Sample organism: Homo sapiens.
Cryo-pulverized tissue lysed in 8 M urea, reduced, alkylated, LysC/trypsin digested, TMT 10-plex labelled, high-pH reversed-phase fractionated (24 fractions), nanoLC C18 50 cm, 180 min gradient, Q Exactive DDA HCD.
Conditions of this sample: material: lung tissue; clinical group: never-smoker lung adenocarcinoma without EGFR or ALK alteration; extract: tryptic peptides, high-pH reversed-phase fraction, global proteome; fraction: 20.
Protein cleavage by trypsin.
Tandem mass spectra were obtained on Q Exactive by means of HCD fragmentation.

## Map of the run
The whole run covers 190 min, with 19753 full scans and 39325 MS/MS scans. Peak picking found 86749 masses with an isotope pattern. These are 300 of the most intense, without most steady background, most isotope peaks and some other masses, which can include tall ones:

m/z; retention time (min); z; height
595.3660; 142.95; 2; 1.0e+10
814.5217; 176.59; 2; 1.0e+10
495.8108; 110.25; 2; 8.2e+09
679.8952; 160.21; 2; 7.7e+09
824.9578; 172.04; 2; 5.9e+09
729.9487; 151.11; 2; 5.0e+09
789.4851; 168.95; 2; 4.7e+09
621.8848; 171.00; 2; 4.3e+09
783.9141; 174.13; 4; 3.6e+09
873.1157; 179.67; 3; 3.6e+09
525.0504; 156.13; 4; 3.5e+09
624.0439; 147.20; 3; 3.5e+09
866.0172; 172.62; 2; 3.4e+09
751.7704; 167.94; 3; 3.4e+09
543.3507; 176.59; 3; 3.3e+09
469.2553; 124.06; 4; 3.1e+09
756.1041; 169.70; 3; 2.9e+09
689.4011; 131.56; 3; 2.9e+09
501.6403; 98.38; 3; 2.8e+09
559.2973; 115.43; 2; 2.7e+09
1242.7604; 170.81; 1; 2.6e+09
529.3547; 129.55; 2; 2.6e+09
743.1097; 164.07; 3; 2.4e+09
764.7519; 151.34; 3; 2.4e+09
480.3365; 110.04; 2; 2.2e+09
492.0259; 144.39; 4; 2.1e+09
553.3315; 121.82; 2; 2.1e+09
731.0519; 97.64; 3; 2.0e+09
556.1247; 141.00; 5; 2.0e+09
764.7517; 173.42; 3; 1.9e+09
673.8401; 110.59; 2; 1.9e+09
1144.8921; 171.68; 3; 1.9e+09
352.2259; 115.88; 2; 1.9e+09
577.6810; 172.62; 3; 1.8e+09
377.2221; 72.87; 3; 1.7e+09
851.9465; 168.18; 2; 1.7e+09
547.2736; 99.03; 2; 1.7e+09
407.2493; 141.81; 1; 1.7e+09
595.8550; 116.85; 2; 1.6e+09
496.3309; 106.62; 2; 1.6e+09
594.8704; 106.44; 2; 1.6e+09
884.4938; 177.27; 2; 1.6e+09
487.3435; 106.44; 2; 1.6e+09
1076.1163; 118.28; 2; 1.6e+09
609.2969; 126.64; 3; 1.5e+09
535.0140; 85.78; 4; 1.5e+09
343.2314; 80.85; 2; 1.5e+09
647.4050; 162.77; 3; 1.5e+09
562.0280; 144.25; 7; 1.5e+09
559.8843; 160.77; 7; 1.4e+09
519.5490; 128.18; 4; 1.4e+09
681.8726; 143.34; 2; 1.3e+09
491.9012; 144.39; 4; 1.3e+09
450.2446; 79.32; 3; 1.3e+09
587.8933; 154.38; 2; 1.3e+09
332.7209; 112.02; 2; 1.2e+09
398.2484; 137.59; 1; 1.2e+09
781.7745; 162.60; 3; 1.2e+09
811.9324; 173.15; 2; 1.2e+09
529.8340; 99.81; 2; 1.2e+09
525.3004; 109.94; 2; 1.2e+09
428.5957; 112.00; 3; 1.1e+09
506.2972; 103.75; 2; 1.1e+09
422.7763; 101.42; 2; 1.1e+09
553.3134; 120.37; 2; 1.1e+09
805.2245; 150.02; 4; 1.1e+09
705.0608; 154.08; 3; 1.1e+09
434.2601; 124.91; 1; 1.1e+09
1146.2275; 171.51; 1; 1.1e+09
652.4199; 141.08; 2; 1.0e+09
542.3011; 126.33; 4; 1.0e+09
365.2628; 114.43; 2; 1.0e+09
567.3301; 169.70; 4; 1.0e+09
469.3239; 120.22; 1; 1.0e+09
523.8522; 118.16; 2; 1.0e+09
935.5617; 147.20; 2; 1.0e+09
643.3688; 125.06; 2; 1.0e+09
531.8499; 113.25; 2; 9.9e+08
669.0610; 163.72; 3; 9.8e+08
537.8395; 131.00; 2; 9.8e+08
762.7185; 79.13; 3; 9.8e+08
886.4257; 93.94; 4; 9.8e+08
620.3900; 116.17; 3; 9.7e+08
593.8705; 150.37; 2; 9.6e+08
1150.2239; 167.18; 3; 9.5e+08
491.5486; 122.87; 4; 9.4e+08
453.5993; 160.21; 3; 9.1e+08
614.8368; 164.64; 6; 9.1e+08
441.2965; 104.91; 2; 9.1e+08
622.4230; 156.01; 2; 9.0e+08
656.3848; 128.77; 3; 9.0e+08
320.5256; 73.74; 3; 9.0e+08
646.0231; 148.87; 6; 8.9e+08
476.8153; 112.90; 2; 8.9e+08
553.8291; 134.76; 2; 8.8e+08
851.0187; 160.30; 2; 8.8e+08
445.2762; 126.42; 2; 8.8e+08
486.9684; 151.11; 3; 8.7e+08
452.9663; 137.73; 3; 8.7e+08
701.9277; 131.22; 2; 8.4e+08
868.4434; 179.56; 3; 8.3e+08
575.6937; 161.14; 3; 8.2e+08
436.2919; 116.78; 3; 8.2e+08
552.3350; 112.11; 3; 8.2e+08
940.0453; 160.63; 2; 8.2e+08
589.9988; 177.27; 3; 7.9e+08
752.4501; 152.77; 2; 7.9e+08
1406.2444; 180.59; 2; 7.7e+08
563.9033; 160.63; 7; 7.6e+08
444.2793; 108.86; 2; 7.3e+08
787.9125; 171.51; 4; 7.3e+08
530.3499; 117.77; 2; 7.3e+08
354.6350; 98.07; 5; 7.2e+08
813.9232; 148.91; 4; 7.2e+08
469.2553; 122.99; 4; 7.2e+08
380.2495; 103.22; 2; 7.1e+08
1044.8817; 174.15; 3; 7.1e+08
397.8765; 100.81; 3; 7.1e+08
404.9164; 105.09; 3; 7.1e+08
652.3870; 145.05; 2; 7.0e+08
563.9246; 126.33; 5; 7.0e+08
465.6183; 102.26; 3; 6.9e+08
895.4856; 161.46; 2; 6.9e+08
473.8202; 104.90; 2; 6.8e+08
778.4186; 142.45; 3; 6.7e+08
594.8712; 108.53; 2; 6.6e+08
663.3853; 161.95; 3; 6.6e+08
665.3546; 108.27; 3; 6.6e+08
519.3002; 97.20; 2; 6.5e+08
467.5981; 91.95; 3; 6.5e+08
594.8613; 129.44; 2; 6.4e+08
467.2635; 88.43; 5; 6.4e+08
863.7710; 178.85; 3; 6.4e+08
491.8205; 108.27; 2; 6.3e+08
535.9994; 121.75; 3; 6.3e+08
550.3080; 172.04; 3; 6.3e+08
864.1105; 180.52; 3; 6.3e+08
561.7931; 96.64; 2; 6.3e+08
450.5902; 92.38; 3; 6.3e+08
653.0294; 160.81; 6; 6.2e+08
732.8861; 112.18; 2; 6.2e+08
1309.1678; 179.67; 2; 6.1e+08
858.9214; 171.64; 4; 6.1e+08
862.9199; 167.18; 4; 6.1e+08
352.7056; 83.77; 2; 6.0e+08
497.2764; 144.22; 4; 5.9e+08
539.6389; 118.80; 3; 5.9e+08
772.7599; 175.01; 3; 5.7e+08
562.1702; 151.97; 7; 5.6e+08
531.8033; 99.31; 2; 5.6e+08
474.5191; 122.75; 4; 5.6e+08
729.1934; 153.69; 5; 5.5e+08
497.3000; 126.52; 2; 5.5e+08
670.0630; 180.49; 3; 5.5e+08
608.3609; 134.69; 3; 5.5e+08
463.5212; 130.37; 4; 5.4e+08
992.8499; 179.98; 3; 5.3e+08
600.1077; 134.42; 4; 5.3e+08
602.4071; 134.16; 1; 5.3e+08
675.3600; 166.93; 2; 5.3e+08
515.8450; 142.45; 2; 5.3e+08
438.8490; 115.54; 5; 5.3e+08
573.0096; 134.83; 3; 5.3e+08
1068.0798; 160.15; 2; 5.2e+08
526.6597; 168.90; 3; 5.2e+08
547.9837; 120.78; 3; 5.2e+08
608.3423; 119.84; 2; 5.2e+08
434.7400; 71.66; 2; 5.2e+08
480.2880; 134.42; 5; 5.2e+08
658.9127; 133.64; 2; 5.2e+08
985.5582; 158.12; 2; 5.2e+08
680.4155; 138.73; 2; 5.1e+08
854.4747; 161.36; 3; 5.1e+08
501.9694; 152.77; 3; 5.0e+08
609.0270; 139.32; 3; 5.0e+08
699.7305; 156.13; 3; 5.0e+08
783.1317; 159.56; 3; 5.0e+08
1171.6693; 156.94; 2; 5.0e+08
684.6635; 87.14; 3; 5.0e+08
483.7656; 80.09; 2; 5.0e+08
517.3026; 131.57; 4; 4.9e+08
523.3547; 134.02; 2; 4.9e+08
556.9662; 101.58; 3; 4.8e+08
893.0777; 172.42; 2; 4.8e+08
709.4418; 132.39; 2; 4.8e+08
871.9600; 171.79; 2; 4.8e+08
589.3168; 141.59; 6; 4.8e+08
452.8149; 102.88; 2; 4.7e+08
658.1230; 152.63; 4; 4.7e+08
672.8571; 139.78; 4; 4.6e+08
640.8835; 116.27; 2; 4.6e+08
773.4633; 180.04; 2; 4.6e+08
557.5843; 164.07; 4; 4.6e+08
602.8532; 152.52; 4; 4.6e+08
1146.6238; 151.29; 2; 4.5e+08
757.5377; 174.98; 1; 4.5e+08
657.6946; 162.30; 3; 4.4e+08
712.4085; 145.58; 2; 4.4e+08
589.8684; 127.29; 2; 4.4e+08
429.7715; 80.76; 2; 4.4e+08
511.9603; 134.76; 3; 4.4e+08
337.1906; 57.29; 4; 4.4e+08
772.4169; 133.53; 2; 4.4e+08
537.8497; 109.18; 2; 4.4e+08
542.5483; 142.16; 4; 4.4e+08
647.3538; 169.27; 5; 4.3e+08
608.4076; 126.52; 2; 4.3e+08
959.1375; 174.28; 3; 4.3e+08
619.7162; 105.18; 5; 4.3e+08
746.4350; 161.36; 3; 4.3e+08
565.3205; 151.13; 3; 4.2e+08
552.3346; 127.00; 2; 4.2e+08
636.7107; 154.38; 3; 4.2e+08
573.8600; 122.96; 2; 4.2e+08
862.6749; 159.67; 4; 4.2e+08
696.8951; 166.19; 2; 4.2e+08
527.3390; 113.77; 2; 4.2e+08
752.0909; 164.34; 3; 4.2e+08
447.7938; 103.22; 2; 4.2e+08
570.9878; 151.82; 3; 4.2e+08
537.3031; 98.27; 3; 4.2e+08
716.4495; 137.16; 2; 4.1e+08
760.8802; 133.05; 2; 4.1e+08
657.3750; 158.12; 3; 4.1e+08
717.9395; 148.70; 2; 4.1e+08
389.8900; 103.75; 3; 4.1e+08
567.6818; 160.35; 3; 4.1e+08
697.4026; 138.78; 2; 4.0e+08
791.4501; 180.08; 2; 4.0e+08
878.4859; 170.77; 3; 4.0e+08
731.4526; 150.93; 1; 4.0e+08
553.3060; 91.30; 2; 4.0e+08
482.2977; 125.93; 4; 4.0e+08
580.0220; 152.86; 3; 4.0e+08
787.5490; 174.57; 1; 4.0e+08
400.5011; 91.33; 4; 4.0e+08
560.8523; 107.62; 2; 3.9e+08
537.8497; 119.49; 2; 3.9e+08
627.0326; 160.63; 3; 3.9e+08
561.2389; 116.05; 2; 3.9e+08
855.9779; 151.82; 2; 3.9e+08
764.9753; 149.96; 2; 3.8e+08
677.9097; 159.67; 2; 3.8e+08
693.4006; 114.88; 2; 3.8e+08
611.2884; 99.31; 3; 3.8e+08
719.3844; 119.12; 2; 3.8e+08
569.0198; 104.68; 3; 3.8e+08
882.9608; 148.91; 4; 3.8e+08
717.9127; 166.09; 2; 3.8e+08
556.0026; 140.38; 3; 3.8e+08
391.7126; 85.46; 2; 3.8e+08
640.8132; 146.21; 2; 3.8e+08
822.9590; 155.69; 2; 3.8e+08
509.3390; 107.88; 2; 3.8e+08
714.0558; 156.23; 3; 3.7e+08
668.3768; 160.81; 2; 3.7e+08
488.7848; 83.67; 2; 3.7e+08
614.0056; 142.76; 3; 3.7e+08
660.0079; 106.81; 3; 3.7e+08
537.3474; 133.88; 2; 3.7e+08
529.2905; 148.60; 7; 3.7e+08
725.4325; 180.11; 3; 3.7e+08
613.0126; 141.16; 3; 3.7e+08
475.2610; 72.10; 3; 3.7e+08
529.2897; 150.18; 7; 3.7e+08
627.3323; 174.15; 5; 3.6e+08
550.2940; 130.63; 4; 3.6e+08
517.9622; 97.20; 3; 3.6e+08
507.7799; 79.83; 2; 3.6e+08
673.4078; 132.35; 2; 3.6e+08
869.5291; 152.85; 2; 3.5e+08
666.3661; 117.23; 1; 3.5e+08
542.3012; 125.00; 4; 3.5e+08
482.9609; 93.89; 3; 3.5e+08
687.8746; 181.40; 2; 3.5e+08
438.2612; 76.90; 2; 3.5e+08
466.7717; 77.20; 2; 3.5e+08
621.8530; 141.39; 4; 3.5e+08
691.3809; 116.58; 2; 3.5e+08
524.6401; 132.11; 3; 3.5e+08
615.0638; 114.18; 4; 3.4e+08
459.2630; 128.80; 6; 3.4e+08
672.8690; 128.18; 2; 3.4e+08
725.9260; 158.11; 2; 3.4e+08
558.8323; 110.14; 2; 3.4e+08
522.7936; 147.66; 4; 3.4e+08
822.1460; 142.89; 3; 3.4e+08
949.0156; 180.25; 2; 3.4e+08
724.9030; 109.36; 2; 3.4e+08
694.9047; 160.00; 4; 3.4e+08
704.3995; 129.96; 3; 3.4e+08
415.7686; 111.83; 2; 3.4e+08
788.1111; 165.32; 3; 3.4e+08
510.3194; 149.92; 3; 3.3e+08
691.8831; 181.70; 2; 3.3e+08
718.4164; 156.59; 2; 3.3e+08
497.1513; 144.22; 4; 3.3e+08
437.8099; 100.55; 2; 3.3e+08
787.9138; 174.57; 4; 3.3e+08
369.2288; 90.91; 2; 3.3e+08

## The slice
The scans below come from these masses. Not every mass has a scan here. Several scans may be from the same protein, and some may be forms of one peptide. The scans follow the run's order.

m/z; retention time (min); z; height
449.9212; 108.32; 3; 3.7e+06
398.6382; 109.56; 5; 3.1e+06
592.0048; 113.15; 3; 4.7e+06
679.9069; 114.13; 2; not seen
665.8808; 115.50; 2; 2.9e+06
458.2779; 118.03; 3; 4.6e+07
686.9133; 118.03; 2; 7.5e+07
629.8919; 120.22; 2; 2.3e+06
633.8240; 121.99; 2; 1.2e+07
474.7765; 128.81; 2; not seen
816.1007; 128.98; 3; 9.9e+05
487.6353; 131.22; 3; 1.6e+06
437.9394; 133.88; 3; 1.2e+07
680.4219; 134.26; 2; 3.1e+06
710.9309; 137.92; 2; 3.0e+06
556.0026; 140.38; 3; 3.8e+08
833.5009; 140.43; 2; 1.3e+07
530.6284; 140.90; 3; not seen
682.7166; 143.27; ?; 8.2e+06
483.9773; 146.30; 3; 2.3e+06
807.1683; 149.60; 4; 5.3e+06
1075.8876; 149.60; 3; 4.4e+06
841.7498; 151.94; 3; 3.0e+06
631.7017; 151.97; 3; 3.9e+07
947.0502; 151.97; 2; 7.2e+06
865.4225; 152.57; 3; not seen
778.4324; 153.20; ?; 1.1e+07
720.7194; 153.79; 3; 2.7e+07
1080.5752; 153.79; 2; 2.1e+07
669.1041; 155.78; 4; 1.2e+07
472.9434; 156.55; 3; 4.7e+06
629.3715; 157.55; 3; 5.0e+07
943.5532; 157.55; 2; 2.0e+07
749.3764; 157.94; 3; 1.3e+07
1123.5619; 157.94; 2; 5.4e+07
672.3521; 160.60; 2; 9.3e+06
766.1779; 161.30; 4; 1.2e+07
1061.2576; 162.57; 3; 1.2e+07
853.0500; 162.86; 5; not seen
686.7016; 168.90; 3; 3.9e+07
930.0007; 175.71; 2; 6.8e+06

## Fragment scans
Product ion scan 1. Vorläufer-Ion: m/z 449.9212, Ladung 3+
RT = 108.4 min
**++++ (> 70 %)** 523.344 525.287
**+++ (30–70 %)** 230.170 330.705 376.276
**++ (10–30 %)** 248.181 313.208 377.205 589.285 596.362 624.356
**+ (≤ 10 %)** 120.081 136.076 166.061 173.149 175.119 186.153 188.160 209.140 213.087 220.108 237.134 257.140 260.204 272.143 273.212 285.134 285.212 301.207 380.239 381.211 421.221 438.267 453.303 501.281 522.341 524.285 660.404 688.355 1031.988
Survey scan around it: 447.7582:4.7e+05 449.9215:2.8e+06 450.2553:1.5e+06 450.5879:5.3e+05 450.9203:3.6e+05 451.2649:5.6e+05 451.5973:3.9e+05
Leading candidate: [TMT6plex]-M[Oxidation]PDVHFK[TMT6plex], probability 99%
Protein: Neuroblast differentiation-associated protein AHNAK (AHNAK, Q09666)
Peaks accounted for: 120.081 imm. F, 209.140 internal VH-CO, 213.087 internal PD, 230.170 cleaved tag, 237.134 internal VH, 257.140 internal HF-CO, 285.134 internal HF, 330.705 y3++, 376.276 y1, 377.205 b1, 380.239 y4++, 523.344 y2, 525.287 b3-CH4SO, 589.285 b3, 624.356 b4-CH4SO, 660.404 y3, 688.355 b4

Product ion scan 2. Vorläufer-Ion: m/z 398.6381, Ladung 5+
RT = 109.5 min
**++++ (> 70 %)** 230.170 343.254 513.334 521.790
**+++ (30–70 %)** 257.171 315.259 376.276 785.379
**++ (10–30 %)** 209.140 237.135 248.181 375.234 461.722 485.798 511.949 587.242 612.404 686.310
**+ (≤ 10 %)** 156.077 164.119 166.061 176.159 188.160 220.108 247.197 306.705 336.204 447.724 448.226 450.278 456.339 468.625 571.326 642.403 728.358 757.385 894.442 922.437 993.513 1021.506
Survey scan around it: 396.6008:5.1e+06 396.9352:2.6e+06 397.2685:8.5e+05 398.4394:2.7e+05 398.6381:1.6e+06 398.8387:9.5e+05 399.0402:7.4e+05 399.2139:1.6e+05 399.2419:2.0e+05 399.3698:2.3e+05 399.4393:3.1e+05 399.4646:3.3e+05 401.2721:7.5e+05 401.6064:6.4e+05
Leading candidate: [TMT6plex]-LLGEREDVVHVHK[TMT6plex], probability 99%
Protein: Peptidyl-glycine alpha-amidating monooxygenase (PAM, P19021)
Peaks accounted for: 209.140 internal VH-CO, 230.170 cleaved tag, 237.135 internal VH, 257.171 y2++, 306.705 y3++, 315.259 a1, 336.204 internal VVH, 343.254 b1, 375.234 y4++, 376.276 y1, 456.339 b2, 511.949 y11+++, 513.334 y2, 521.790 b7++, 571.326 b8++, 612.404 y3, 642.403 b4

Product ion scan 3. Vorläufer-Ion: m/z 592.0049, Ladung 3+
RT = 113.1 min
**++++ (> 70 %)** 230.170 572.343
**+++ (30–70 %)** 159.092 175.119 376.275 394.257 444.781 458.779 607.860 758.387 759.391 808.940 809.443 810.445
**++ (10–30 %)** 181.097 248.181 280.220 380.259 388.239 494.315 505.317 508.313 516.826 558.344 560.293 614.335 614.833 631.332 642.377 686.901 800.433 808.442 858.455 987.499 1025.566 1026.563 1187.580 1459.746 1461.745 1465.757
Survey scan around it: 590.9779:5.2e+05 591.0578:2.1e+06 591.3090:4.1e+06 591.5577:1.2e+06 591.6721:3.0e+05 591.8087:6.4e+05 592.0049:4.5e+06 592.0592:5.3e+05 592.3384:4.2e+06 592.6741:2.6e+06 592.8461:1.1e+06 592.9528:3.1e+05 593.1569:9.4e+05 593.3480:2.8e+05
Leading candidate: [TMT6plex]-K[TMT6plex]AEEVQAWAQR, probability 99%
Protein: Small ribosomal subunit protein mS26 (MRPS26, Q9BYN8)
Peaks accounted for: 159.092 imm. W, 175.119 y1, 230.170 cleaved tag, 394.257 b3++, 458.779 b4++, 508.313 b5++, 560.293 y4, 572.343 b6++, 607.860 b7++, 631.332 y5, 759.391 y6, 858.455 y7, 987.499 y8, 1187.580 y10

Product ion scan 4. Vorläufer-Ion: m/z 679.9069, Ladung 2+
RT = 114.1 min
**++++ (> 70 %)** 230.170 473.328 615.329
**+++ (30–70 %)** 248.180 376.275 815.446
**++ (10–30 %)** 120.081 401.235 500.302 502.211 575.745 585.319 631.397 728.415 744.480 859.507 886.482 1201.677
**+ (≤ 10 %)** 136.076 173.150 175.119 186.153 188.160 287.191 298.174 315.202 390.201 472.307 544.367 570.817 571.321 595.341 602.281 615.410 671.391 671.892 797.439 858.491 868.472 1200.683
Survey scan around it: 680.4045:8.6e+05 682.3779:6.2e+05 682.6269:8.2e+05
Leading candidate: [TMT6plex]-GNVDISAPK[TMT6plex], probability 99%
Protein: Neuroblast differentiation-associated protein AHNAK (AHNAK, Q09666)
Peaks accounted for: 230.170 cleaved tag, 287.191 b1, 376.275 y1, 401.235 b2, 472.307 a3, 473.328 y2, 500.302 b3, 544.367 y3, 615.329 b4, 631.397 y4, 671.391 prec-NH3++, 671.892 prec-NH3++ iso1, 728.415 b5, 744.480 y5, 797.439 b6-H2O, 815.446 b6, 858.491 a7, 859.507 y6, 868.472 b7-H2O, 886.482 b7

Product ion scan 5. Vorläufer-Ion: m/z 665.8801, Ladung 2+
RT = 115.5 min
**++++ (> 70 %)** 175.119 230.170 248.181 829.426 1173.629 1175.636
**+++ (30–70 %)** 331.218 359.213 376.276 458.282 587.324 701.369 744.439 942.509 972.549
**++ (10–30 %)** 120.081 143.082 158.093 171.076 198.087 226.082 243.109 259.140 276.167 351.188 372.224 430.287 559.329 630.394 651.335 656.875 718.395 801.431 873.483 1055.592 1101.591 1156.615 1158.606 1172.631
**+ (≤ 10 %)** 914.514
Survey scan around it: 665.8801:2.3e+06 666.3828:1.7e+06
Leading candidate: [TMT6plex]-EVENQILTR, probability 99%
Protein: Alpha-actinin-4 (ACTN4, O43707) (or a close relative)
Peaks accounted for: 158.093 y1-NH3, 175.119 y1, 230.170 cleaved tag, 243.109 internal NQ, 259.140 y2-NH3, 276.167 y2, 331.218 a1, 359.213 b1, 372.224 y3-NH3, 430.287 a2, 458.282 b2, 559.329 a3, 587.324 b3, 630.394 y5, 656.875 prec-H2O++, 701.369 b4, 744.439 y6, 801.431 a5, 829.426 b5, 873.483 y7, 914.514 a6, 942.509 b6, 972.549 y8, 1055.592 b7

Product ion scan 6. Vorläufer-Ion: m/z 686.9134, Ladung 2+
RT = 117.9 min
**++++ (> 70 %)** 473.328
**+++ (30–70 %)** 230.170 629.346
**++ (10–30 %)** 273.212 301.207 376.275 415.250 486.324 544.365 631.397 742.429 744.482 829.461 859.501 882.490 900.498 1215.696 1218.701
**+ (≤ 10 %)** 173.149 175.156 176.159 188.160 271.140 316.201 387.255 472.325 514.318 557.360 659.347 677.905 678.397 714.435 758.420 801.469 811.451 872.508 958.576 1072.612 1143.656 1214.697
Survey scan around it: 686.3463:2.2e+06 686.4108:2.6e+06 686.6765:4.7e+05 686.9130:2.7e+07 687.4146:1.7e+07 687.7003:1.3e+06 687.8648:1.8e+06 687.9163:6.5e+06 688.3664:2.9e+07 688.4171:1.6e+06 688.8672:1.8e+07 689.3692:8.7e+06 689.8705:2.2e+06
Leading candidate: [TMT6plex]-ANVDISAPK[TMT6plex], probability 99%
Protein: Neuroblast differentiation-associated protein AHNAK (AHNAK, Q09666)
Peaks accounted for: 230.170 cleaved tag, 273.212 a1, 301.207 b1, 316.201 y4++, 376.275 y1, 387.255 a2, 415.250 b2, 473.328 y2, 486.324 a3, 514.318 b3, 544.365 y3, 629.346 b4, 631.397 y4, 677.905 prec-H2O++, 678.397 prec-NH3++, 714.435 a5, 742.429 b5, 744.482 y5, 801.469 a6, 811.451 b6-H2O, 829.461 b6, 859.501 y6, 872.508 a7, 882.490 b7-H2O, 900.498 b7, 958.576 y7, 1072.612 y8

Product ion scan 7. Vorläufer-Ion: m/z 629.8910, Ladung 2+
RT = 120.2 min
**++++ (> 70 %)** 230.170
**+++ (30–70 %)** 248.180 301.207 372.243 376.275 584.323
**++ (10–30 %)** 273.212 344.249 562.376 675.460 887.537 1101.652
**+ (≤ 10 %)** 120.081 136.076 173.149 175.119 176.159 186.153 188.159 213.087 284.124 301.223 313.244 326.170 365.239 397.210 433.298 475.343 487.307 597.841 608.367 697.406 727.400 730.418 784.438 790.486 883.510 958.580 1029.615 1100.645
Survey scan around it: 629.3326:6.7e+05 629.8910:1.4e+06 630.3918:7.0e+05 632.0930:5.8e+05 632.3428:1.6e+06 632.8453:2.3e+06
Leading candidate: [TMT6plex]-AAPDISVK[TMT6plex], probability 99%
Protein: Neuroblast differentiation-associated protein AHNAK (AHNAK, Q09666)
Peaks accounted for: 213.087 internal PD, 230.170 cleaved tag, 273.212 a1, 284.124 internal APD, 301.207 b1, 326.170 internal PDI, 344.249 a2, 372.243 b2, 376.275 y1, 397.210 internal APDI, 475.343 y2, 562.376 y3, 584.323 b4, 675.460 y4, 697.406 b5, 784.438 b6, 790.486 y5, 883.510 b7, 887.537 y6, 958.580 y7

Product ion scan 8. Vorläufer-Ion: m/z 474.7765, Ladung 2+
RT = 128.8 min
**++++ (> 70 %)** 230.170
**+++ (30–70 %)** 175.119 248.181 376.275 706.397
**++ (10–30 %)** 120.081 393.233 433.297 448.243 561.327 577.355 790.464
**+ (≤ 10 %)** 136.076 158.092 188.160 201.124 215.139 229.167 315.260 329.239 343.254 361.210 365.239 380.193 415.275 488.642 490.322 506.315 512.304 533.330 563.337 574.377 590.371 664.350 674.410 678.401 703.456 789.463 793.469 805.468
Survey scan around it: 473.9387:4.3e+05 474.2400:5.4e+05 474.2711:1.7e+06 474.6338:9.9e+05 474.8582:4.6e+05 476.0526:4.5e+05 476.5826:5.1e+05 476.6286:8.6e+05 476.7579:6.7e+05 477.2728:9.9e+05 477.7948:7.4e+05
Leading candidate: unknown

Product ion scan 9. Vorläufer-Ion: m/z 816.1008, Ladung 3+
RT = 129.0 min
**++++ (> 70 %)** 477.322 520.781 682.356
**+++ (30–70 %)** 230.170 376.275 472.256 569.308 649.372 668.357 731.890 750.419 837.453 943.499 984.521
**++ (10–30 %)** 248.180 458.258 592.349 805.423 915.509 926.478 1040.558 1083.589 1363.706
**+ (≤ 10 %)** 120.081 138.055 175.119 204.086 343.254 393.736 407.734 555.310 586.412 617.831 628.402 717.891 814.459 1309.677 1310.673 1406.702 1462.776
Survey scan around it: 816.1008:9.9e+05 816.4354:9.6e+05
Leading candidate: [TMT6plex]-IERGEEPPPEVFSTGDTK[TMT6plex], probability 99%
Protein: AT-rich interactive domain-containing protein 1B (ARID1B, Q8NFD5)
Peaks accounted for: 120.081 imm. F, 230.170 cleaved tag, 343.254 b1, 376.275 y1, 407.734 b5++, 472.256 b6++, 477.322 y2, 520.781 b7++, 569.308 b8++, 592.349 y3, 617.831 b9++, 628.402 b3, 649.372 y4, 682.356 b10++, 731.890 b11++, 750.419 y5, 805.423 b12++, 814.459 b5, 837.453 y6, 915.509 a6, 926.478 b6-NH3, 943.499 b6, 984.521 y7, 1040.558 b7, 1083.589 y8, 1309.677 y10, 1310.673 y10 iso1, 1363.706 b10, 1462.776 b11

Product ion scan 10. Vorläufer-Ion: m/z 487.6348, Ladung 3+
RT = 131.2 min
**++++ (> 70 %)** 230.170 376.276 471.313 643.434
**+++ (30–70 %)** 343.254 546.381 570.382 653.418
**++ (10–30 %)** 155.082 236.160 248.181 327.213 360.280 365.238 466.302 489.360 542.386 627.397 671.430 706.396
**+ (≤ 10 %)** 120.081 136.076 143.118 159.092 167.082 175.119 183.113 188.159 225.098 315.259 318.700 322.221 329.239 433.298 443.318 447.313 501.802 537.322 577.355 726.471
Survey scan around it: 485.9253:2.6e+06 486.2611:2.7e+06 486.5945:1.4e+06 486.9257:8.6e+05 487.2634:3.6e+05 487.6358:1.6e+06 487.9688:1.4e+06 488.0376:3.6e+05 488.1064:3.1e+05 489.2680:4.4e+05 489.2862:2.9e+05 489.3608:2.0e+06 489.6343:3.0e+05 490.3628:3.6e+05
Leading candidate: [TMT6plex]-LQVTM[Oxidation]PGIK[TMT6plex], probability 99%
Protein: Neuroblast differentiation-associated protein AHNAK (AHNAK, Q09666)
Peaks accounted for: 155.082 internal PG, 230.170 cleaved tag, 315.259 a1, 322.221 y4++, 343.254 b1, 376.276 y1, 443.318 a2, 466.302 prec-CH4SO+++, 471.313 b2, 489.360 y2, 542.386 a3, 546.381 y3, 570.382 b3, 643.434 y4, 653.418 b4-H2O, 671.430 b4, 726.471 y5-CH4SO

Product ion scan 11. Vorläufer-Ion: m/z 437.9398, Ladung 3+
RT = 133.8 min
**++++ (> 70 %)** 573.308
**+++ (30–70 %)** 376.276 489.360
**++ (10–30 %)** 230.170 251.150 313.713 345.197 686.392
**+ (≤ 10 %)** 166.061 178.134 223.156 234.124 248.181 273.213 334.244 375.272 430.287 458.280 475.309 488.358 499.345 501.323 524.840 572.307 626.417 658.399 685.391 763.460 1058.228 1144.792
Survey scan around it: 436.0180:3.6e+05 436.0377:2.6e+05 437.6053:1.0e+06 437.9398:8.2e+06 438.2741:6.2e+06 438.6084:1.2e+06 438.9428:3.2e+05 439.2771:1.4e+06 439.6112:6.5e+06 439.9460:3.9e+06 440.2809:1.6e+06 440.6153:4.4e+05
Leading candidate: [TMT6plex]-DLDLHLK[TMT6plex], probability 99%
Protein: Neuroblast differentiation-associated protein AHNAK (AHNAK, Q09666)
Peaks accounted for: 223.156 internal LH-CO, 230.170 cleaved tag, 251.150 internal LH, 313.713 y3++, 345.197 b1, 376.276 y1, 430.287 a2, 458.280 b2, 475.309 y6-H2O++, 489.360 y2, 573.308 b3, 626.417 y3, 658.399 a4, 686.392 b4

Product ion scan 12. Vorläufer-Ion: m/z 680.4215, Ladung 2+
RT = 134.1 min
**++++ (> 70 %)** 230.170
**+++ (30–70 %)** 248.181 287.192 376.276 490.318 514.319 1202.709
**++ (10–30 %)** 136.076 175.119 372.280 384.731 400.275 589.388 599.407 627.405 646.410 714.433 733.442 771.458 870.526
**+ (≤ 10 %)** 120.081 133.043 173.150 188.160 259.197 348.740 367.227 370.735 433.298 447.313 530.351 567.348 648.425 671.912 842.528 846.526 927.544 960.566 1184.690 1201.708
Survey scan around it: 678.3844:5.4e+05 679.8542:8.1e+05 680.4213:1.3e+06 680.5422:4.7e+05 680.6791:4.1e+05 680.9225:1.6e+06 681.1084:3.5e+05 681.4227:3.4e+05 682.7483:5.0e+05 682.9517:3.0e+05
Leading candidate: [TMT6plex]-GLNLSGVGGK[TMT6plex], probability 99%
Protein: Neuroblast differentiation-associated protein AHNAK (AHNAK, Q09666)
Peaks accounted for: 230.170 cleaved tag, 259.197 a1, 287.192 b1, 367.227 y6++, 372.280 a2, 376.276 y1, 400.275 b2, 433.298 y2, 490.318 y3, 514.319 b3, 589.388 y4, 599.407 a4, 627.405 b4, 646.410 y5, 671.912 prec-NH3++, 714.433 b5, 733.442 y6, 771.458 b6, 842.528 a7, 846.526 y7, 870.526 b7, 927.544 b8, 960.566 y8

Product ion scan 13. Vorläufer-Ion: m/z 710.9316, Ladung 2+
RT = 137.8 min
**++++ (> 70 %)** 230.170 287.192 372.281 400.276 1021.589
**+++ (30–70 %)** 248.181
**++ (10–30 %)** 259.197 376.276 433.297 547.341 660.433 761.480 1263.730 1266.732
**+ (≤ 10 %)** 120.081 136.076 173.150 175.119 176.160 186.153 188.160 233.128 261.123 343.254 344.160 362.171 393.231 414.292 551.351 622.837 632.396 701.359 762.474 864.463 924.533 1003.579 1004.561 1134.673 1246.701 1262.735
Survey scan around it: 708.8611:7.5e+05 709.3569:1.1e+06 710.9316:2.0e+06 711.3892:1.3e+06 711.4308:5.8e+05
Leading candidate: [TMT6plex]-GIPYTLNGK[TMT6plex], probability 99%
Protein: Acetoacetyl-CoA synthetase (AACS, Q86V21)
Peaks accounted for: 136.076 imm. Y, 230.170 cleaved tag, 233.128 internal PY-CO, 259.197 a1, 261.123 internal PY, 287.192 b1, 344.160 internal PYT-H2O, 362.171 internal PYT, 372.281 a2, 376.276 y1, 400.276 b2, 433.297 y2, 547.341 y3, 924.533 y6, 1003.579 y7-H2O, 1004.561 y7-NH3, 1021.589 y7, 1134.673 y8

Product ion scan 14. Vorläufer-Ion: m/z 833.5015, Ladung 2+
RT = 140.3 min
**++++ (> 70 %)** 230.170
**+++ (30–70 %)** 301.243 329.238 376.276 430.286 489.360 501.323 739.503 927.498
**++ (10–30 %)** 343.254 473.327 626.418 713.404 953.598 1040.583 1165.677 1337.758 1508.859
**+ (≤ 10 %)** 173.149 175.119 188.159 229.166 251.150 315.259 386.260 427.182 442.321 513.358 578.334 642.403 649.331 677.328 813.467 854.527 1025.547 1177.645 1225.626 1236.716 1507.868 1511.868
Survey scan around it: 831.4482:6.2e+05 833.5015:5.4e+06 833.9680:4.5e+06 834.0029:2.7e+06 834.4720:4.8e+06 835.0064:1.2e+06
Leading candidate: [TMT6plex]-VTAPDVDLHLK[TMT6plex], probability 99%
Protein: Neuroblast differentiation-associated protein AHNAK (AHNAK, Q09666)
Peaks accounted for: 230.170 cleaved tag, 251.150 internal LH, 301.243 a1, 329.238 b1, 376.276 y1, 427.182 internal PDVD, 430.286 b2, 473.327 a3, 489.360 y2, 501.323 b3, 626.418 y3, 677.328 internal PDVDLH, 713.404 b5, 739.503 y4, 854.527 y5, 927.498 b7, 953.598 y6, 1040.583 b8, 1165.677 y8, 1177.645 b9, 1236.716 y9, 1337.758 y10
Apparently also in the isolation window: [TMT6plex]-LVAEGNLYSDK[TMT6plex] (2+, m/z 833.97): 442.321 b2, 513.358 b3, 578.334 y3, 642.403 b4, 813.467 b6, 1025.547 y7, 1225.626 y9

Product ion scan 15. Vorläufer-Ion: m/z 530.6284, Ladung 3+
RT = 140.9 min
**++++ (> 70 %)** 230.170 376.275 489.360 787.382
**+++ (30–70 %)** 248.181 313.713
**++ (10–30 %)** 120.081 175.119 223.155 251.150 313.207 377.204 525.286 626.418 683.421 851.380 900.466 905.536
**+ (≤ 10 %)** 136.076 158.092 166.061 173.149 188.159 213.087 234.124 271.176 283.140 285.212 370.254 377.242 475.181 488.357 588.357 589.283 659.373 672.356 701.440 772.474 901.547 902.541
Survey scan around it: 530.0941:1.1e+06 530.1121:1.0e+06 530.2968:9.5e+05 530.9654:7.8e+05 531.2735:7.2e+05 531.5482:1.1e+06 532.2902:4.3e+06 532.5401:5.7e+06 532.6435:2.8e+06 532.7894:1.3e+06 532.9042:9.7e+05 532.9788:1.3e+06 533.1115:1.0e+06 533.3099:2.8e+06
Leading candidate: [TMT6plex]-M[Oxidation]PDFDLHLK[TMT6plex], probability 98%
Protein: Neuroblast differentiation-associated protein AHNAK (AHNAK, Q09666)
Peaks accounted for: 120.081 imm. F, 213.087 internal PD, 223.155 internal LH-CO, 230.170 cleaved tag, 251.150 internal LH, 313.713 y3++, 370.254 y4++, 376.275 y1, 377.204 b1, 475.181 internal PDFD, 489.360 y2, 525.286 b3-CH4SO, 589.283 b3, 626.418 y3, 672.356 b4-CH4SO, 787.382 b5-CH4SO, 851.380 b5, 900.466 b6-CH4SO

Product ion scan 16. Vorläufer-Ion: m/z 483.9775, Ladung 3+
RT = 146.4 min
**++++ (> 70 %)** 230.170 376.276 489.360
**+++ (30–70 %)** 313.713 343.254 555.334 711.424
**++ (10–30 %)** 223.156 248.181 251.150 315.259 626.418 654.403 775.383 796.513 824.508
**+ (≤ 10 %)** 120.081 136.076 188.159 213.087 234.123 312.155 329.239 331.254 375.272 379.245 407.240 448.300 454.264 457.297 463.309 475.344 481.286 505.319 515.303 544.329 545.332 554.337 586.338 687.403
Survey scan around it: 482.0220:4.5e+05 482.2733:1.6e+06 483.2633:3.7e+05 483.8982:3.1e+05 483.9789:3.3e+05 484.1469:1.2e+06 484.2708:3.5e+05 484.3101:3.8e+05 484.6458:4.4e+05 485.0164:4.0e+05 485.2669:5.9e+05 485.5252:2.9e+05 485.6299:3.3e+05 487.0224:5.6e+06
Leading candidate: [TMT6plex]-IPDVGLHLK[TMT6plex], probability 99%
Protein: Neuroblast differentiation-associated protein AHNAK (AHNAK, Q09666)
Peaks accounted for: 213.087 internal PD, 223.156 internal LH-CO, 230.170 cleaved tag, 251.150 internal LH, 312.155 internal PDV, 313.713 y3++, 315.259 a1, 343.254 b1, 376.276 y1, 407.240 internal VGLH, 448.300 y6++, 481.286 b7++, 489.360 y2, 545.332 y8-H2O++, 554.337 y8++, 555.334 b3, 626.418 y3, 654.403 b4, 711.424 b5, 796.513 a6, 824.508 b6

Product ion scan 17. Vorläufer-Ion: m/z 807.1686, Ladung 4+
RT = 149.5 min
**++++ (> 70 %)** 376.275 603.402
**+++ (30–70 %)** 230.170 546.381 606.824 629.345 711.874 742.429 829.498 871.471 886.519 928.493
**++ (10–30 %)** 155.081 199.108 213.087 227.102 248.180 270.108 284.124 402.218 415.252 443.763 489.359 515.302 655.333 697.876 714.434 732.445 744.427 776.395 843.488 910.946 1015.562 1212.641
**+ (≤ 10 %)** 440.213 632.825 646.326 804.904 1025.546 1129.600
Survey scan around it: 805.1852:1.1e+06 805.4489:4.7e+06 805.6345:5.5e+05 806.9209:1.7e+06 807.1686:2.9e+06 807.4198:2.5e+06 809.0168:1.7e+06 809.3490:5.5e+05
Leading candidate: [TMT6plex]-GDINIEGPSM[Oxidation]NIEGPDLNVEGPEGGLK[TMT6plex], probability 90%
Protein: Neuroblast differentiation-associated protein AHNAK (AHNAK, Q09666)
Peaks accounted for: 155.081 internal GP, 199.108 internal PE-CO, 213.087 internal PD, 227.102 internal PE, 230.170 cleaved tag, 270.108 internal GPD, 284.124 internal EGP, 376.275 y1, 402.218 b2, 415.252 y6++, 440.213 internal PDLN, 443.763 y7++, 489.359 y2, 515.302 b3, 546.381 y3, 603.402 y4, 629.345 b4, 714.434 y5-H2O, 732.445 y5, 742.429 b5, 829.498 y6, 871.471 b6, 886.519 y7, 928.493 b7, 1015.562 y8, 1025.546 b8

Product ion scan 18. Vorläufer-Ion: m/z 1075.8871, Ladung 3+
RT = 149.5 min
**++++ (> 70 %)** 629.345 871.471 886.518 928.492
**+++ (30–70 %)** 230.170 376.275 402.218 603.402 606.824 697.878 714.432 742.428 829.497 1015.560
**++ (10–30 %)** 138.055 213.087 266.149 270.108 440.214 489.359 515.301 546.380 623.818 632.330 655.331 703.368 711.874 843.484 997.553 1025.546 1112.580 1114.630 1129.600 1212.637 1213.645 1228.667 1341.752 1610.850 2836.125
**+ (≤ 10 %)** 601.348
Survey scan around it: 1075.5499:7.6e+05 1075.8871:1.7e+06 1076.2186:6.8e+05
Same neutral mass as scan 17, in a different charge state and at about the same time. Recurring here: that scan's b8, y1, y2, y3, y4, y6, y7 and y8.
Leading candidate: [TMT6plex]-GDINIEGPSM[Oxidation]NIEGPDLNVEGPEGGLK[TMT6plex], probability 99%
Protein: Neuroblast differentiation-associated protein AHNAK (AHNAK, Q09666)
Peaks accounted for: 213.087 internal PD, 230.170 cleaved tag, 270.108 internal GPD, 376.275 y1, 402.218 b2, 440.214 internal PDLN, 489.359 y2, 515.301 b3, 546.380 y3, 601.348 a4, 603.402 y4, 629.345 b4, 714.432 y5-H2O, 742.428 b5, 829.497 y6, 871.471 b6, 886.518 y7, 928.492 b7, 997.553 y8-H2O, 1015.560 y8, 1025.546 b8, 1112.580 b9, 1114.630 y9, 1228.667 y10, 1341.752 y11, 1610.850 y14

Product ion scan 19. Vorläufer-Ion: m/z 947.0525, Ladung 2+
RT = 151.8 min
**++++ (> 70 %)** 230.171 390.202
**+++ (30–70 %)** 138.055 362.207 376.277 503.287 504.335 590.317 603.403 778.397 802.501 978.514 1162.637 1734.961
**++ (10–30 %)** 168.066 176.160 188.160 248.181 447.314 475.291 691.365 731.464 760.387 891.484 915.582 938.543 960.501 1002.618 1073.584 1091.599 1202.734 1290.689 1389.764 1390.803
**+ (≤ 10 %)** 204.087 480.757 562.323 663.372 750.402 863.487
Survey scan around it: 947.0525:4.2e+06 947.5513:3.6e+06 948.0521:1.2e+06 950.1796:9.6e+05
Leading candidate: [TMT6plex]-C[Carbamidomethyl]LSTSLSLAQVGAK[TMT6plex], probability 90%
Protein: Serpin B5 (SERPINB5, P36952)
Peaks accounted for: 230.171 cleaved tag, 362.207 a1, 376.277 y1, 390.202 b1, 447.314 y2, 475.291 a2, 503.287 b2, 504.335 y3, 562.323 a3, 590.317 b3, 603.403 y4, 663.372 a4, 691.365 b4, 731.464 y5, 750.402 a5, 760.387 b5-H2O, 778.397 b5, 802.501 y6, 863.487 a6, 891.484 b6, 915.582 y7, 938.543 prec-NH3++, 960.501 b7-H2O, 978.514 b7, 1002.618 y8, 1073.584 b8-H2O, 1091.599 b8, 1162.637 b9, 1202.734 y10, 1290.689 b10, 1389.764 b11, 1390.803 y12

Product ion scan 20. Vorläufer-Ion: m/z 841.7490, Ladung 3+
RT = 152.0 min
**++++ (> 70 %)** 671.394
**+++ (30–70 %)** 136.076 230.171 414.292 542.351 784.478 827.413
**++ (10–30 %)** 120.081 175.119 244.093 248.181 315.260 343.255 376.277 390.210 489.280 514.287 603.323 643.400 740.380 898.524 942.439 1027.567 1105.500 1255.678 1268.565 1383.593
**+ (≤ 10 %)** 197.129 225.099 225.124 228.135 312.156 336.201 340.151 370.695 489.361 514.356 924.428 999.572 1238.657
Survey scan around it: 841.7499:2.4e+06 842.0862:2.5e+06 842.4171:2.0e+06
Leading candidate: [TMT6plex]-IAQELNELDYYDSHNVNTR, probability 99%
Protein: Alpha-actinin-4 (ACTN4, O43707)
Peaks accounted for: 136.076 imm. Y, 175.119 y1, 225.099 internal SH, 228.135 internal LN, 230.171 cleaved tag, 244.093 internal NE, 315.260 a1, 343.255 b1, 370.695 y6++, 390.210 y3, 414.292 b2, 489.280 y4, 514.356 a3, 542.351 b3, 603.323 y5, 643.400 a4, 671.394 b4, 740.380 y6, 784.478 b5, 827.413 y7, 898.524 b6, 924.428 y8-H2O, 942.439 y8, 999.572 a7, 1027.567 b7, 1105.500 y9, 1238.657 b9-NH3, 1255.678 b9, 1268.565 y10, 1383.593 y11

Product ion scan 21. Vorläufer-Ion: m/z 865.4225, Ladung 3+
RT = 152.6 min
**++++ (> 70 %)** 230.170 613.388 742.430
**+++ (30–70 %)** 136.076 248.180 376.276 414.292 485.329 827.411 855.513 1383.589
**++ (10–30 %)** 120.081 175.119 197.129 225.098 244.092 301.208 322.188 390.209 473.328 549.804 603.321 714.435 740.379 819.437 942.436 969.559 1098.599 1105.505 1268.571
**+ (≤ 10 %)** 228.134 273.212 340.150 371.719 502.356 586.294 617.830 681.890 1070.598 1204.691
Against scan 20, the neutral mass is about 71.02 Da heavier. Recurring here: scan 20's y3, y5, y6, y7, y8, y9, y10 and y11. Shifted by that mass: that scan's b4 to 742.430 (b5 here), b5 to 855.513 (b6 here), b6 to 969.559 (b7 here), b7 to 1098.599 (b8 here).
Leading candidate: [TMT6plex]-AIAQELNELDYYDSHNVNTR, probability 99%
Protein: Alpha-actinin-4 (ACTN4, O43707)
Peaks accounted for: 136.076 imm. Y, 175.119 y1, 225.098 internal SH, 228.134 internal LN, 230.170 cleaved tag, 244.092 internal NE, 273.212 a1, 301.208 b1, 390.209 y3, 414.292 b2, 485.329 b3, 586.294 y5-NH3, 603.321 y5, 613.388 b4, 714.435 a5, 740.379 y6, 742.430 b5, 827.411 y7, 855.513 b6, 942.436 y8, 969.559 b7, 1070.598 a8, 1098.599 b8, 1105.505 y9, 1268.571 y10, 1383.589 y11

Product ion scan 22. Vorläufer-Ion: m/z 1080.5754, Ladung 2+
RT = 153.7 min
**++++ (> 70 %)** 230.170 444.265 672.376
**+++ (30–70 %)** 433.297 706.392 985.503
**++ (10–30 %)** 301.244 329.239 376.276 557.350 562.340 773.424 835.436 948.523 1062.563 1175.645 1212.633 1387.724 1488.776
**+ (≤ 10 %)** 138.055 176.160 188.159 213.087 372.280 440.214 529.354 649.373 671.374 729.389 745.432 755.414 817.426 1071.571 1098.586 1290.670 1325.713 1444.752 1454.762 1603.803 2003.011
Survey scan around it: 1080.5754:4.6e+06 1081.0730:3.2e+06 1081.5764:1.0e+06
Leading candidate: [TMT6plex]-VDIDTPDINIEGSEGK[TMT6plex], probability 99%
Protein: Neuroblast differentiation-associated protein AHNAK (AHNAK, Q09666)
Peaks accounted for: 213.087 internal PD, 230.170 cleaved tag, 301.244 a1, 329.239 b1, 376.276 y1, 433.297 y2, 440.214 internal PDIN, 444.265 b2, 529.354 a3, 557.350 b3, 562.340 y3, 649.373 y4, 672.376 b4, 706.392 y5, 745.432 a5, 755.414 b5-H2O, 773.424 b5, 817.426 y6-H2O, 835.436 y6, 948.523 y7, 985.503 b7, 1062.563 y8, 1071.571 prec-H2O++, 1098.586 b8, 1175.645 y9, 1212.633 b9, 1290.670 y10, 1325.713 b10, 1387.724 y11, 1454.762 b11, 1488.776 y12, 1603.803 y13

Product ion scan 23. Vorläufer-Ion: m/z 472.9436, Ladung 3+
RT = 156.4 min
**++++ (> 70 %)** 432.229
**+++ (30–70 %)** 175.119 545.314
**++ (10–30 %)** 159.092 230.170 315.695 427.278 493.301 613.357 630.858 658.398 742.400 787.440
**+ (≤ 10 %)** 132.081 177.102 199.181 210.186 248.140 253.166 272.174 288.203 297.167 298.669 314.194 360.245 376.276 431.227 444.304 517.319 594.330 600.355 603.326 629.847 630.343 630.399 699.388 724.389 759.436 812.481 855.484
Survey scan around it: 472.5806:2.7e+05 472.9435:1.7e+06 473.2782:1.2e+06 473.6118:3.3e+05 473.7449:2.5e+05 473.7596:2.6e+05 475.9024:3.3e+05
Leading candidate: [TMT6plex]-SDLLEWIRR, probability 99%
Protein: Alpha-actinin-4 (ACTN4, O43707) (or a close relative)
Peaks accounted for: 159.092 imm. W, 175.119 y1, 230.170 cleaved tag, 314.194 y2-NH3, 315.695 y4++, 427.278 y3-NH3, 432.229 b2, 444.304 y3, 493.301 y7++, 517.319 a3, 545.314 b3, 613.357 y4-NH3, 630.399 a4, 658.398 b4, 742.400 y5-NH3, 787.440 b5, 855.484 y6-NH3

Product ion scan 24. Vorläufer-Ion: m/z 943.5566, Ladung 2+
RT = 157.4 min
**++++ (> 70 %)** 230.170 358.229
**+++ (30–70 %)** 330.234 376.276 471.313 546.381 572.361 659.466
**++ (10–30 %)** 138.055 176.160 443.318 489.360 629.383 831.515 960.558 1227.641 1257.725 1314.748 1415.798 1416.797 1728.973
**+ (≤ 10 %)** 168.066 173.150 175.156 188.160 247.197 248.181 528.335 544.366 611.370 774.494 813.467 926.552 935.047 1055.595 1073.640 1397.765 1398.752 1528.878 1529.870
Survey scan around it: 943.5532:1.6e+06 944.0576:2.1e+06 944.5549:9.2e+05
Leading candidate: [TMT6plex]-QITGPSLEGDLGLK[TMT6plex], probability 99%
Protein: Neuroblast differentiation-associated protein AHNAK (AHNAK, Q09666)
Peaks accounted for: 230.170 cleaved tag, 330.234 a1, 358.229 b1, 376.276 y1, 443.318 a2, 471.313 b2, 489.360 y2, 544.366 a3, 546.381 y3, 572.361 b3, 611.370 b4-H2O, 629.383 b4, 659.466 y4, 774.494 y5, 813.467 b6, 831.515 y6, 926.552 b7, 935.047 prec-NH3++, 960.558 y7, 1055.595 b8, 1073.640 y8, 1227.641 b10, 1257.725 y10, 1314.748 y11, 1415.798 y12, 1416.797 y12 iso1, 1528.878 y13, 1529.870 y13 iso1

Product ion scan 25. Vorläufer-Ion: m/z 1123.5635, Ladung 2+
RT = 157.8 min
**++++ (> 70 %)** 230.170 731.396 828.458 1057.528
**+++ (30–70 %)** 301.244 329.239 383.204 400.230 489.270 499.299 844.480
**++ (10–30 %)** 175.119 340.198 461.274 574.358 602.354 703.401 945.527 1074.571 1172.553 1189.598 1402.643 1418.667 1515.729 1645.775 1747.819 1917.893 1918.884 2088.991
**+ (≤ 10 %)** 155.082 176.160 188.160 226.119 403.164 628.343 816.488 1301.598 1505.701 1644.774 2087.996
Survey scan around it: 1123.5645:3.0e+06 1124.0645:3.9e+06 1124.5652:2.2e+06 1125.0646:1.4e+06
Leading candidate: [TMT6plex]-VC[Carbamidomethyl]LEITEDGGDSIEVPGAR, probability 99%
Protein: Serpin B5 (SERPINB5, P36952)
Peaks accounted for: 155.082 internal PG, 175.119 y1, 226.119 internal PGA, 230.170 cleaved tag, 301.244 a1, 329.239 b1, 383.204 y4-NH3, 400.230 y4, 403.164 internal C[Carbamidomethyl]LE, 461.274 a2, 489.270 b2, 499.299 y5, 574.358 a3, 602.354 b3, 628.343 y6, 703.401 a4, 731.396 b4, 816.488 a5, 828.458 y8, 844.480 b5, 945.527 b6, 1057.528 y11, 1074.571 b7, 1172.553 y12, 1189.598 b8, 1301.598 y13, 1402.643 y14, 1418.667 b11, 1505.701 b12, 1515.729 y15, 1644.774 y16, 1645.775 y16 iso1, 1747.819 b14, 1917.893 y18, 1918.884 y18 iso1

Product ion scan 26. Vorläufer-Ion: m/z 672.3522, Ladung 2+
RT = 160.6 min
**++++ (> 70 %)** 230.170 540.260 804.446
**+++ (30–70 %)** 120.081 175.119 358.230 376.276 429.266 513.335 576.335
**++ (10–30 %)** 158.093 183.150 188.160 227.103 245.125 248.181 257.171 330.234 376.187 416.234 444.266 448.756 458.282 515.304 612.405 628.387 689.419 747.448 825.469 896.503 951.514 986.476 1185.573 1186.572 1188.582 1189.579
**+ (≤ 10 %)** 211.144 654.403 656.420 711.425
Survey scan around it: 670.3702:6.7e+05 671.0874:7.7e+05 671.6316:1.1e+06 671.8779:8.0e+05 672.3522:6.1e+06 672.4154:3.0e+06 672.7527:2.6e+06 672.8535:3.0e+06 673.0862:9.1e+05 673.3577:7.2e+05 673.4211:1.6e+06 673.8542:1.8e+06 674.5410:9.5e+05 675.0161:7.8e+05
Leading candidate: [TMT6plex]-QAFIDFMSR, probability 99%
Protein: Alpha-actinin-4 (ACTN4, O43707) (or a close relative)
Peaks accounted for: 120.081 imm. F, 158.093 y1-NH3, 175.119 y1, 230.170 cleaved tag, 245.125 y2-NH3, 330.234 a1, 358.230 b1, 376.187 internal FID, 429.266 b2, 540.260 y4, 576.335 b3, 689.419 b4, 804.446 b5, 951.514 b6, 986.476 y8

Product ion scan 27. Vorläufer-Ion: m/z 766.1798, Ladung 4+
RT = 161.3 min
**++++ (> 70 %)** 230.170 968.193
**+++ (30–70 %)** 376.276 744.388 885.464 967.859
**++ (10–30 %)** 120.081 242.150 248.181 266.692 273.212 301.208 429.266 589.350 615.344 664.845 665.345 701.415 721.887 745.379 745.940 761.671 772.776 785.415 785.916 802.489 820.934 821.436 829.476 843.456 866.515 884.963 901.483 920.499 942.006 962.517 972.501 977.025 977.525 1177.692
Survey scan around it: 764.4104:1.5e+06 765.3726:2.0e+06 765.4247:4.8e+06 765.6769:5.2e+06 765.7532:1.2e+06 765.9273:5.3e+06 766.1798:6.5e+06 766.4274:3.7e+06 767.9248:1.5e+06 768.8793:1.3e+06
Leading candidate: [TMT6plex]-AQWEVERAELQAQIAFLQGERK[TMT6plex] selected as M+3, probability 98%
Protein: Striatin (STRN, O43815)
Peaks accounted for: 120.081 imm. F, 230.170 cleaved tag, 242.150 internal LQ, 266.692 y2++, 273.212 a1, 301.208 b1, 376.276 y1, 429.266 b2, 589.350 y8++, 615.344 b3, 664.845 b9++, 665.345 b9++ iso1, 701.415 y4-NH3, 744.388 b4, 785.415 b11++, 785.916 b11++ iso1, 820.934 b12++, 821.436 b12++ iso1, 829.476 y5-NH3, 843.456 b5, 884.963 b13++, 885.464 b13++ iso1, 972.501 b6, 977.025 b15++, 977.525 b15++ iso1, 1177.692 y8

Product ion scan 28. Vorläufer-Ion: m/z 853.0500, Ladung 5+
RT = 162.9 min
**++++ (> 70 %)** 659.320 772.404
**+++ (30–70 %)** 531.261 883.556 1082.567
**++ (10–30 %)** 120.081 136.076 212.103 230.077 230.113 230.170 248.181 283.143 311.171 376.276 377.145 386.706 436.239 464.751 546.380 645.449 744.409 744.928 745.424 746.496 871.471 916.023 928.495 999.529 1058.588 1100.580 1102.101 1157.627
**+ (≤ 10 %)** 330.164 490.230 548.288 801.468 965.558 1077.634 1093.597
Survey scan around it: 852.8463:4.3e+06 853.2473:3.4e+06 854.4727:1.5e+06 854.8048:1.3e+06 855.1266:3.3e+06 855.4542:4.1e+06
Leading candidate: [TMT6plex]-EGDQIVGATIYFDNLQSGEVTQLLNTM[Oxidation]GHHTVGLK[TMT6plex] selected as M+1, probability 80%
Protein: Neuroblast differentiation-associated protein AHNAK (AHNAK, Q09666), if the peptide is right
Peaks accounted for: 120.081 imm. F, 136.076 imm. Y, 212.103 internal TQ-H2O, 230.077 internal DN, 230.113 internal TQ, 230.170 cleaved tag, 330.164 internal EVT, 376.276 y1, 377.145 internal FDN, 490.230 internal FDNL, 531.261 b3, 546.380 y3, 645.449 y4, 659.320 b4, 744.409 a5, 746.496 y5, 772.404 b5, 871.471 b6, 883.556 y6, 928.495 b7, 999.529 b8, 1077.634 y8, 1082.567 b9-H2O, 1100.580 b9

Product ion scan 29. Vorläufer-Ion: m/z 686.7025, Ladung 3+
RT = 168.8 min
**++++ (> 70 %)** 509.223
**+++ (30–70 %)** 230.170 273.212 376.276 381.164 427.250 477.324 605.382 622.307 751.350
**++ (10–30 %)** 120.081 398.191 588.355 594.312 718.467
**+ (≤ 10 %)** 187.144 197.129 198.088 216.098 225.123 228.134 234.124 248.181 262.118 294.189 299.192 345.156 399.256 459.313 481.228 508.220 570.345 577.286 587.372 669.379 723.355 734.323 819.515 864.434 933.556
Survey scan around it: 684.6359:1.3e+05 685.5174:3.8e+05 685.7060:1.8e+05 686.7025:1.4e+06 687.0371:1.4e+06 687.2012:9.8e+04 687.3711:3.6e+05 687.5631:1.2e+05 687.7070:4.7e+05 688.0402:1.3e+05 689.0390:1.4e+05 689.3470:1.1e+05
Leading candidate: [TMT6plex]-C[Trioxidation]QLEINFNTLQTK[TMT6plex], probability 90%
Protein: Alpha-actinin-4 (ACTN4, O43707) (or a close relative)
Peaks accounted for: 120.081 imm. F, 198.088 internal NT-H2O, 216.098 internal NT, 228.134 internal IN, 230.170 cleaved tag, 234.124 internal NF-CO, 262.118 internal NF, 294.189 y3-H2O++, 376.276 y1, 381.164 b1, 459.313 y2-H2O, 477.324 y2, 481.228 a2, 509.223 b2, 587.372 y3-H2O, 588.355 y3-NH3, 594.312 a3, 605.382 y3, 622.307 b3, 718.467 y4, 723.355 a4, 734.323 b4-NH3, 751.350 b4, 819.515 y5, 864.434 b5, 933.556 y6

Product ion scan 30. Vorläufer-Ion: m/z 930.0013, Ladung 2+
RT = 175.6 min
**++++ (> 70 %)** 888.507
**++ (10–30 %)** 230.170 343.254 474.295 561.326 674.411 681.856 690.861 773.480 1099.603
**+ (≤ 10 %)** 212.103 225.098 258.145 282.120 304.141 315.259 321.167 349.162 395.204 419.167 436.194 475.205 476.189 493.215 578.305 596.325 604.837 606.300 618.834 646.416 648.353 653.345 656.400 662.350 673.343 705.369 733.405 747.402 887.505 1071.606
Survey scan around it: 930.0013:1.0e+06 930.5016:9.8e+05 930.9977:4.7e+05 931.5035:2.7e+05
Leading candidate: [TMT6plex]-IMSLVDPNHSGLVTF, probability 99%
Protein: Alpha-actinin-4 (ACTN4, O43707)
Peaks accounted for: 212.103 internal PN, 225.098 internal HS, 230.170 cleaved tag, 258.145 internal SGL, 282.120 internal HSG, 315.259 a1, 343.254 b1, 349.162 internal PNH, 395.204 internal HSGL, 436.194 internal PNHS, 474.295 b2, 493.215 internal PNHSG, 561.326 b3, 606.300 internal PNHSGL, 618.834 b9++, 646.416 a4, 653.345 b10-H2O++, 656.400 b4-H2O, 662.350 b10++, 674.411 b4, 681.856 b11-H2O++, 690.861 b11++, 747.402 b12++, 773.480 b5, 888.507 b6, 1071.606 a8, 1099.603 b8

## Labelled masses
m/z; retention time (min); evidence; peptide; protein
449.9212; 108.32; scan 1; [TMT6plex]-M[Oxidation]PDVHFK[TMT6plex]; AHNAK
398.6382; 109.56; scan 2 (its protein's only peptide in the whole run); [TMT6plex]-LLGEREDVVHVHK[TMT6plex]; PAM (rests on one peptide)
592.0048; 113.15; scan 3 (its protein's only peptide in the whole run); [TMT6plex]-K[TMT6plex]AEEVQAWAQR; MRPS26 (rests on one peptide)
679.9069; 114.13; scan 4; [TMT6plex]-GNVDISAPK[TMT6plex]; AHNAK
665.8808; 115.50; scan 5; [TMT6plex]-EVENQILTR; ACTN4 (or a close relative)
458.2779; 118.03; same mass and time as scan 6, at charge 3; [TMT6plex]-ANVDISAPK[TMT6plex]; AHNAK
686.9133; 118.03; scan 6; [TMT6plex]-ANVDISAPK[TMT6plex]; AHNAK
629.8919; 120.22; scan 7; [TMT6plex]-AAPDISVK[TMT6plex]; AHNAK
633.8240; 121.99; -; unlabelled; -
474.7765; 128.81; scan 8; unlabelled; -
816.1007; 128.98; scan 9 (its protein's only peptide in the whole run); [TMT6plex]-IERGEEPPPEVFSTGDTK[TMT6plex]; ARID1B (rests on one peptide)
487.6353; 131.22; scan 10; [TMT6plex]-LQVTM[Oxidation]PGIK[TMT6plex]; AHNAK
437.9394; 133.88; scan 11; [TMT6plex]-DLDLHLK[TMT6plex]; AHNAK
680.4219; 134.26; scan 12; [TMT6plex]-GLNLSGVGGK[TMT6plex]; AHNAK
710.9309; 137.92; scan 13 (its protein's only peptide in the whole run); [TMT6plex]-GIPYTLNGK[TMT6plex]; AACS (rests on one peptide)
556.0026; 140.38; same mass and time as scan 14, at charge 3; [TMT6plex]-VTAPDVDLHLK[TMT6plex]; AHNAK
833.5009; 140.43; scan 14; [TMT6plex]-VTAPDVDLHLK[TMT6plex]; AHNAK
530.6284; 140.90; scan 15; [TMT6plex]-M[Oxidation]PDFDLHLK[TMT6plex]; AHNAK
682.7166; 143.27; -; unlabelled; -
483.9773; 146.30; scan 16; [TMT6plex]-IPDVGLHLK[TMT6plex]; AHNAK
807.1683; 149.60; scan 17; [TMT6plex]-GDINIEGPSM[Oxidation]NIEGPDLNVEGPEGGLK[TMT6plex]; AHNAK
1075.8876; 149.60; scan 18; [TMT6plex]-GDINIEGPSM[Oxidation]NIEGPDLNVEGPEGGLK[TMT6plex]; AHNAK
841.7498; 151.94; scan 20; [TMT6plex]-IAQELNELDYYDSHNVNTR; ACTN4
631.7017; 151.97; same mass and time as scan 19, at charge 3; [TMT6plex]-C[Carbamidomethyl]LSTSLSLAQVGAK[TMT6plex]; SERPINB5
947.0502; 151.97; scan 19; [TMT6plex]-C[Carbamidomethyl]LSTSLSLAQVGAK[TMT6plex]; SERPINB5
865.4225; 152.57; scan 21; [TMT6plex]-AIAQELNELDYYDSHNVNTR; ACTN4
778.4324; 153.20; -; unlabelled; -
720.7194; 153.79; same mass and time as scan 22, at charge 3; [TMT6plex]-VDIDTPDINIEGSEGK[TMT6plex]; AHNAK
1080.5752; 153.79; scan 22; [TMT6plex]-VDIDTPDINIEGSEGK[TMT6plex]; AHNAK
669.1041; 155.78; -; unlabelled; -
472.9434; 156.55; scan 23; [TMT6plex]-SDLLEWIRR; ACTN4 (or a close relative)
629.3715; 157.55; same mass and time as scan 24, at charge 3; [TMT6plex]-QITGPSLEGDLGLK[TMT6plex]; AHNAK
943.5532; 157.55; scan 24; [TMT6plex]-QITGPSLEGDLGLK[TMT6plex]; AHNAK
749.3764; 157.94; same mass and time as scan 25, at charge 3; [TMT6plex]-VC[Carbamidomethyl]LEITEDGGDSIEVPGAR; SERPINB5
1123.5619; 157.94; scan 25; [TMT6plex]-VC[Carbamidomethyl]LEITEDGGDSIEVPGAR; SERPINB5
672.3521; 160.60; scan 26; [TMT6plex]-QAFIDFMSR; ACTN4 (or a close relative)
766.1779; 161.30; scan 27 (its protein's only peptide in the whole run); [TMT6plex]-AQWEVERAELQAQIAFLQGERK[TMT6plex] selected as M+3; STRN (rests on one peptide)
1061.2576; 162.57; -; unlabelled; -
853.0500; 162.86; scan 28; [TMT6plex]-EGDQIVGATIYFDNLQSGEVTQLLNTM[Oxidation]GHHTVGLK[TMT6plex] selected as M+1 (uncertain); AHNAK, if the peptide is right
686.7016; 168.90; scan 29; [TMT6plex]-C[Trioxidation]QLEINFNTLQTK[TMT6plex]; ACTN4 (or a close relative)
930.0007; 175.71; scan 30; [TMT6plex]-IMSLVDPNHSGLVTF; ACTN4

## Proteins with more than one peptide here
- Scans 1, 4, 6, 7, 10, 11, 12, 14, 15, 16, 17, 18, 22 and 24: 13 peptides of Neuroblast differentiation-associated protein AHNAK (AHNAK, Q09666). These scans cover residues 244-252, 374-387, 1025-1033, 1083-1091, 1453-1461, 2390-2396, 2581-2589, 3501-3527, 3712-3727, 4509-4515, 4916-4926, 5328-5337 and 5537-5544 of its 5890 residues. Scan 28 may belong here too.
- Scans 5, 20, 21, 23, 26, 29 and 30: 7 peptides of Alpha-actinin-4 (ACTN4, O43707). These scans cover residues 303-311, 351-363, 475-494, 749-757 and 814-837 of its 911 residues. 4 of the peptides could also come from a close relative.
- Scans 19 and 25: 2 peptides of Serpin B5 (SERPINB5, P36952). These scans cover residues 34-47 and 322-340 of its 375 residues.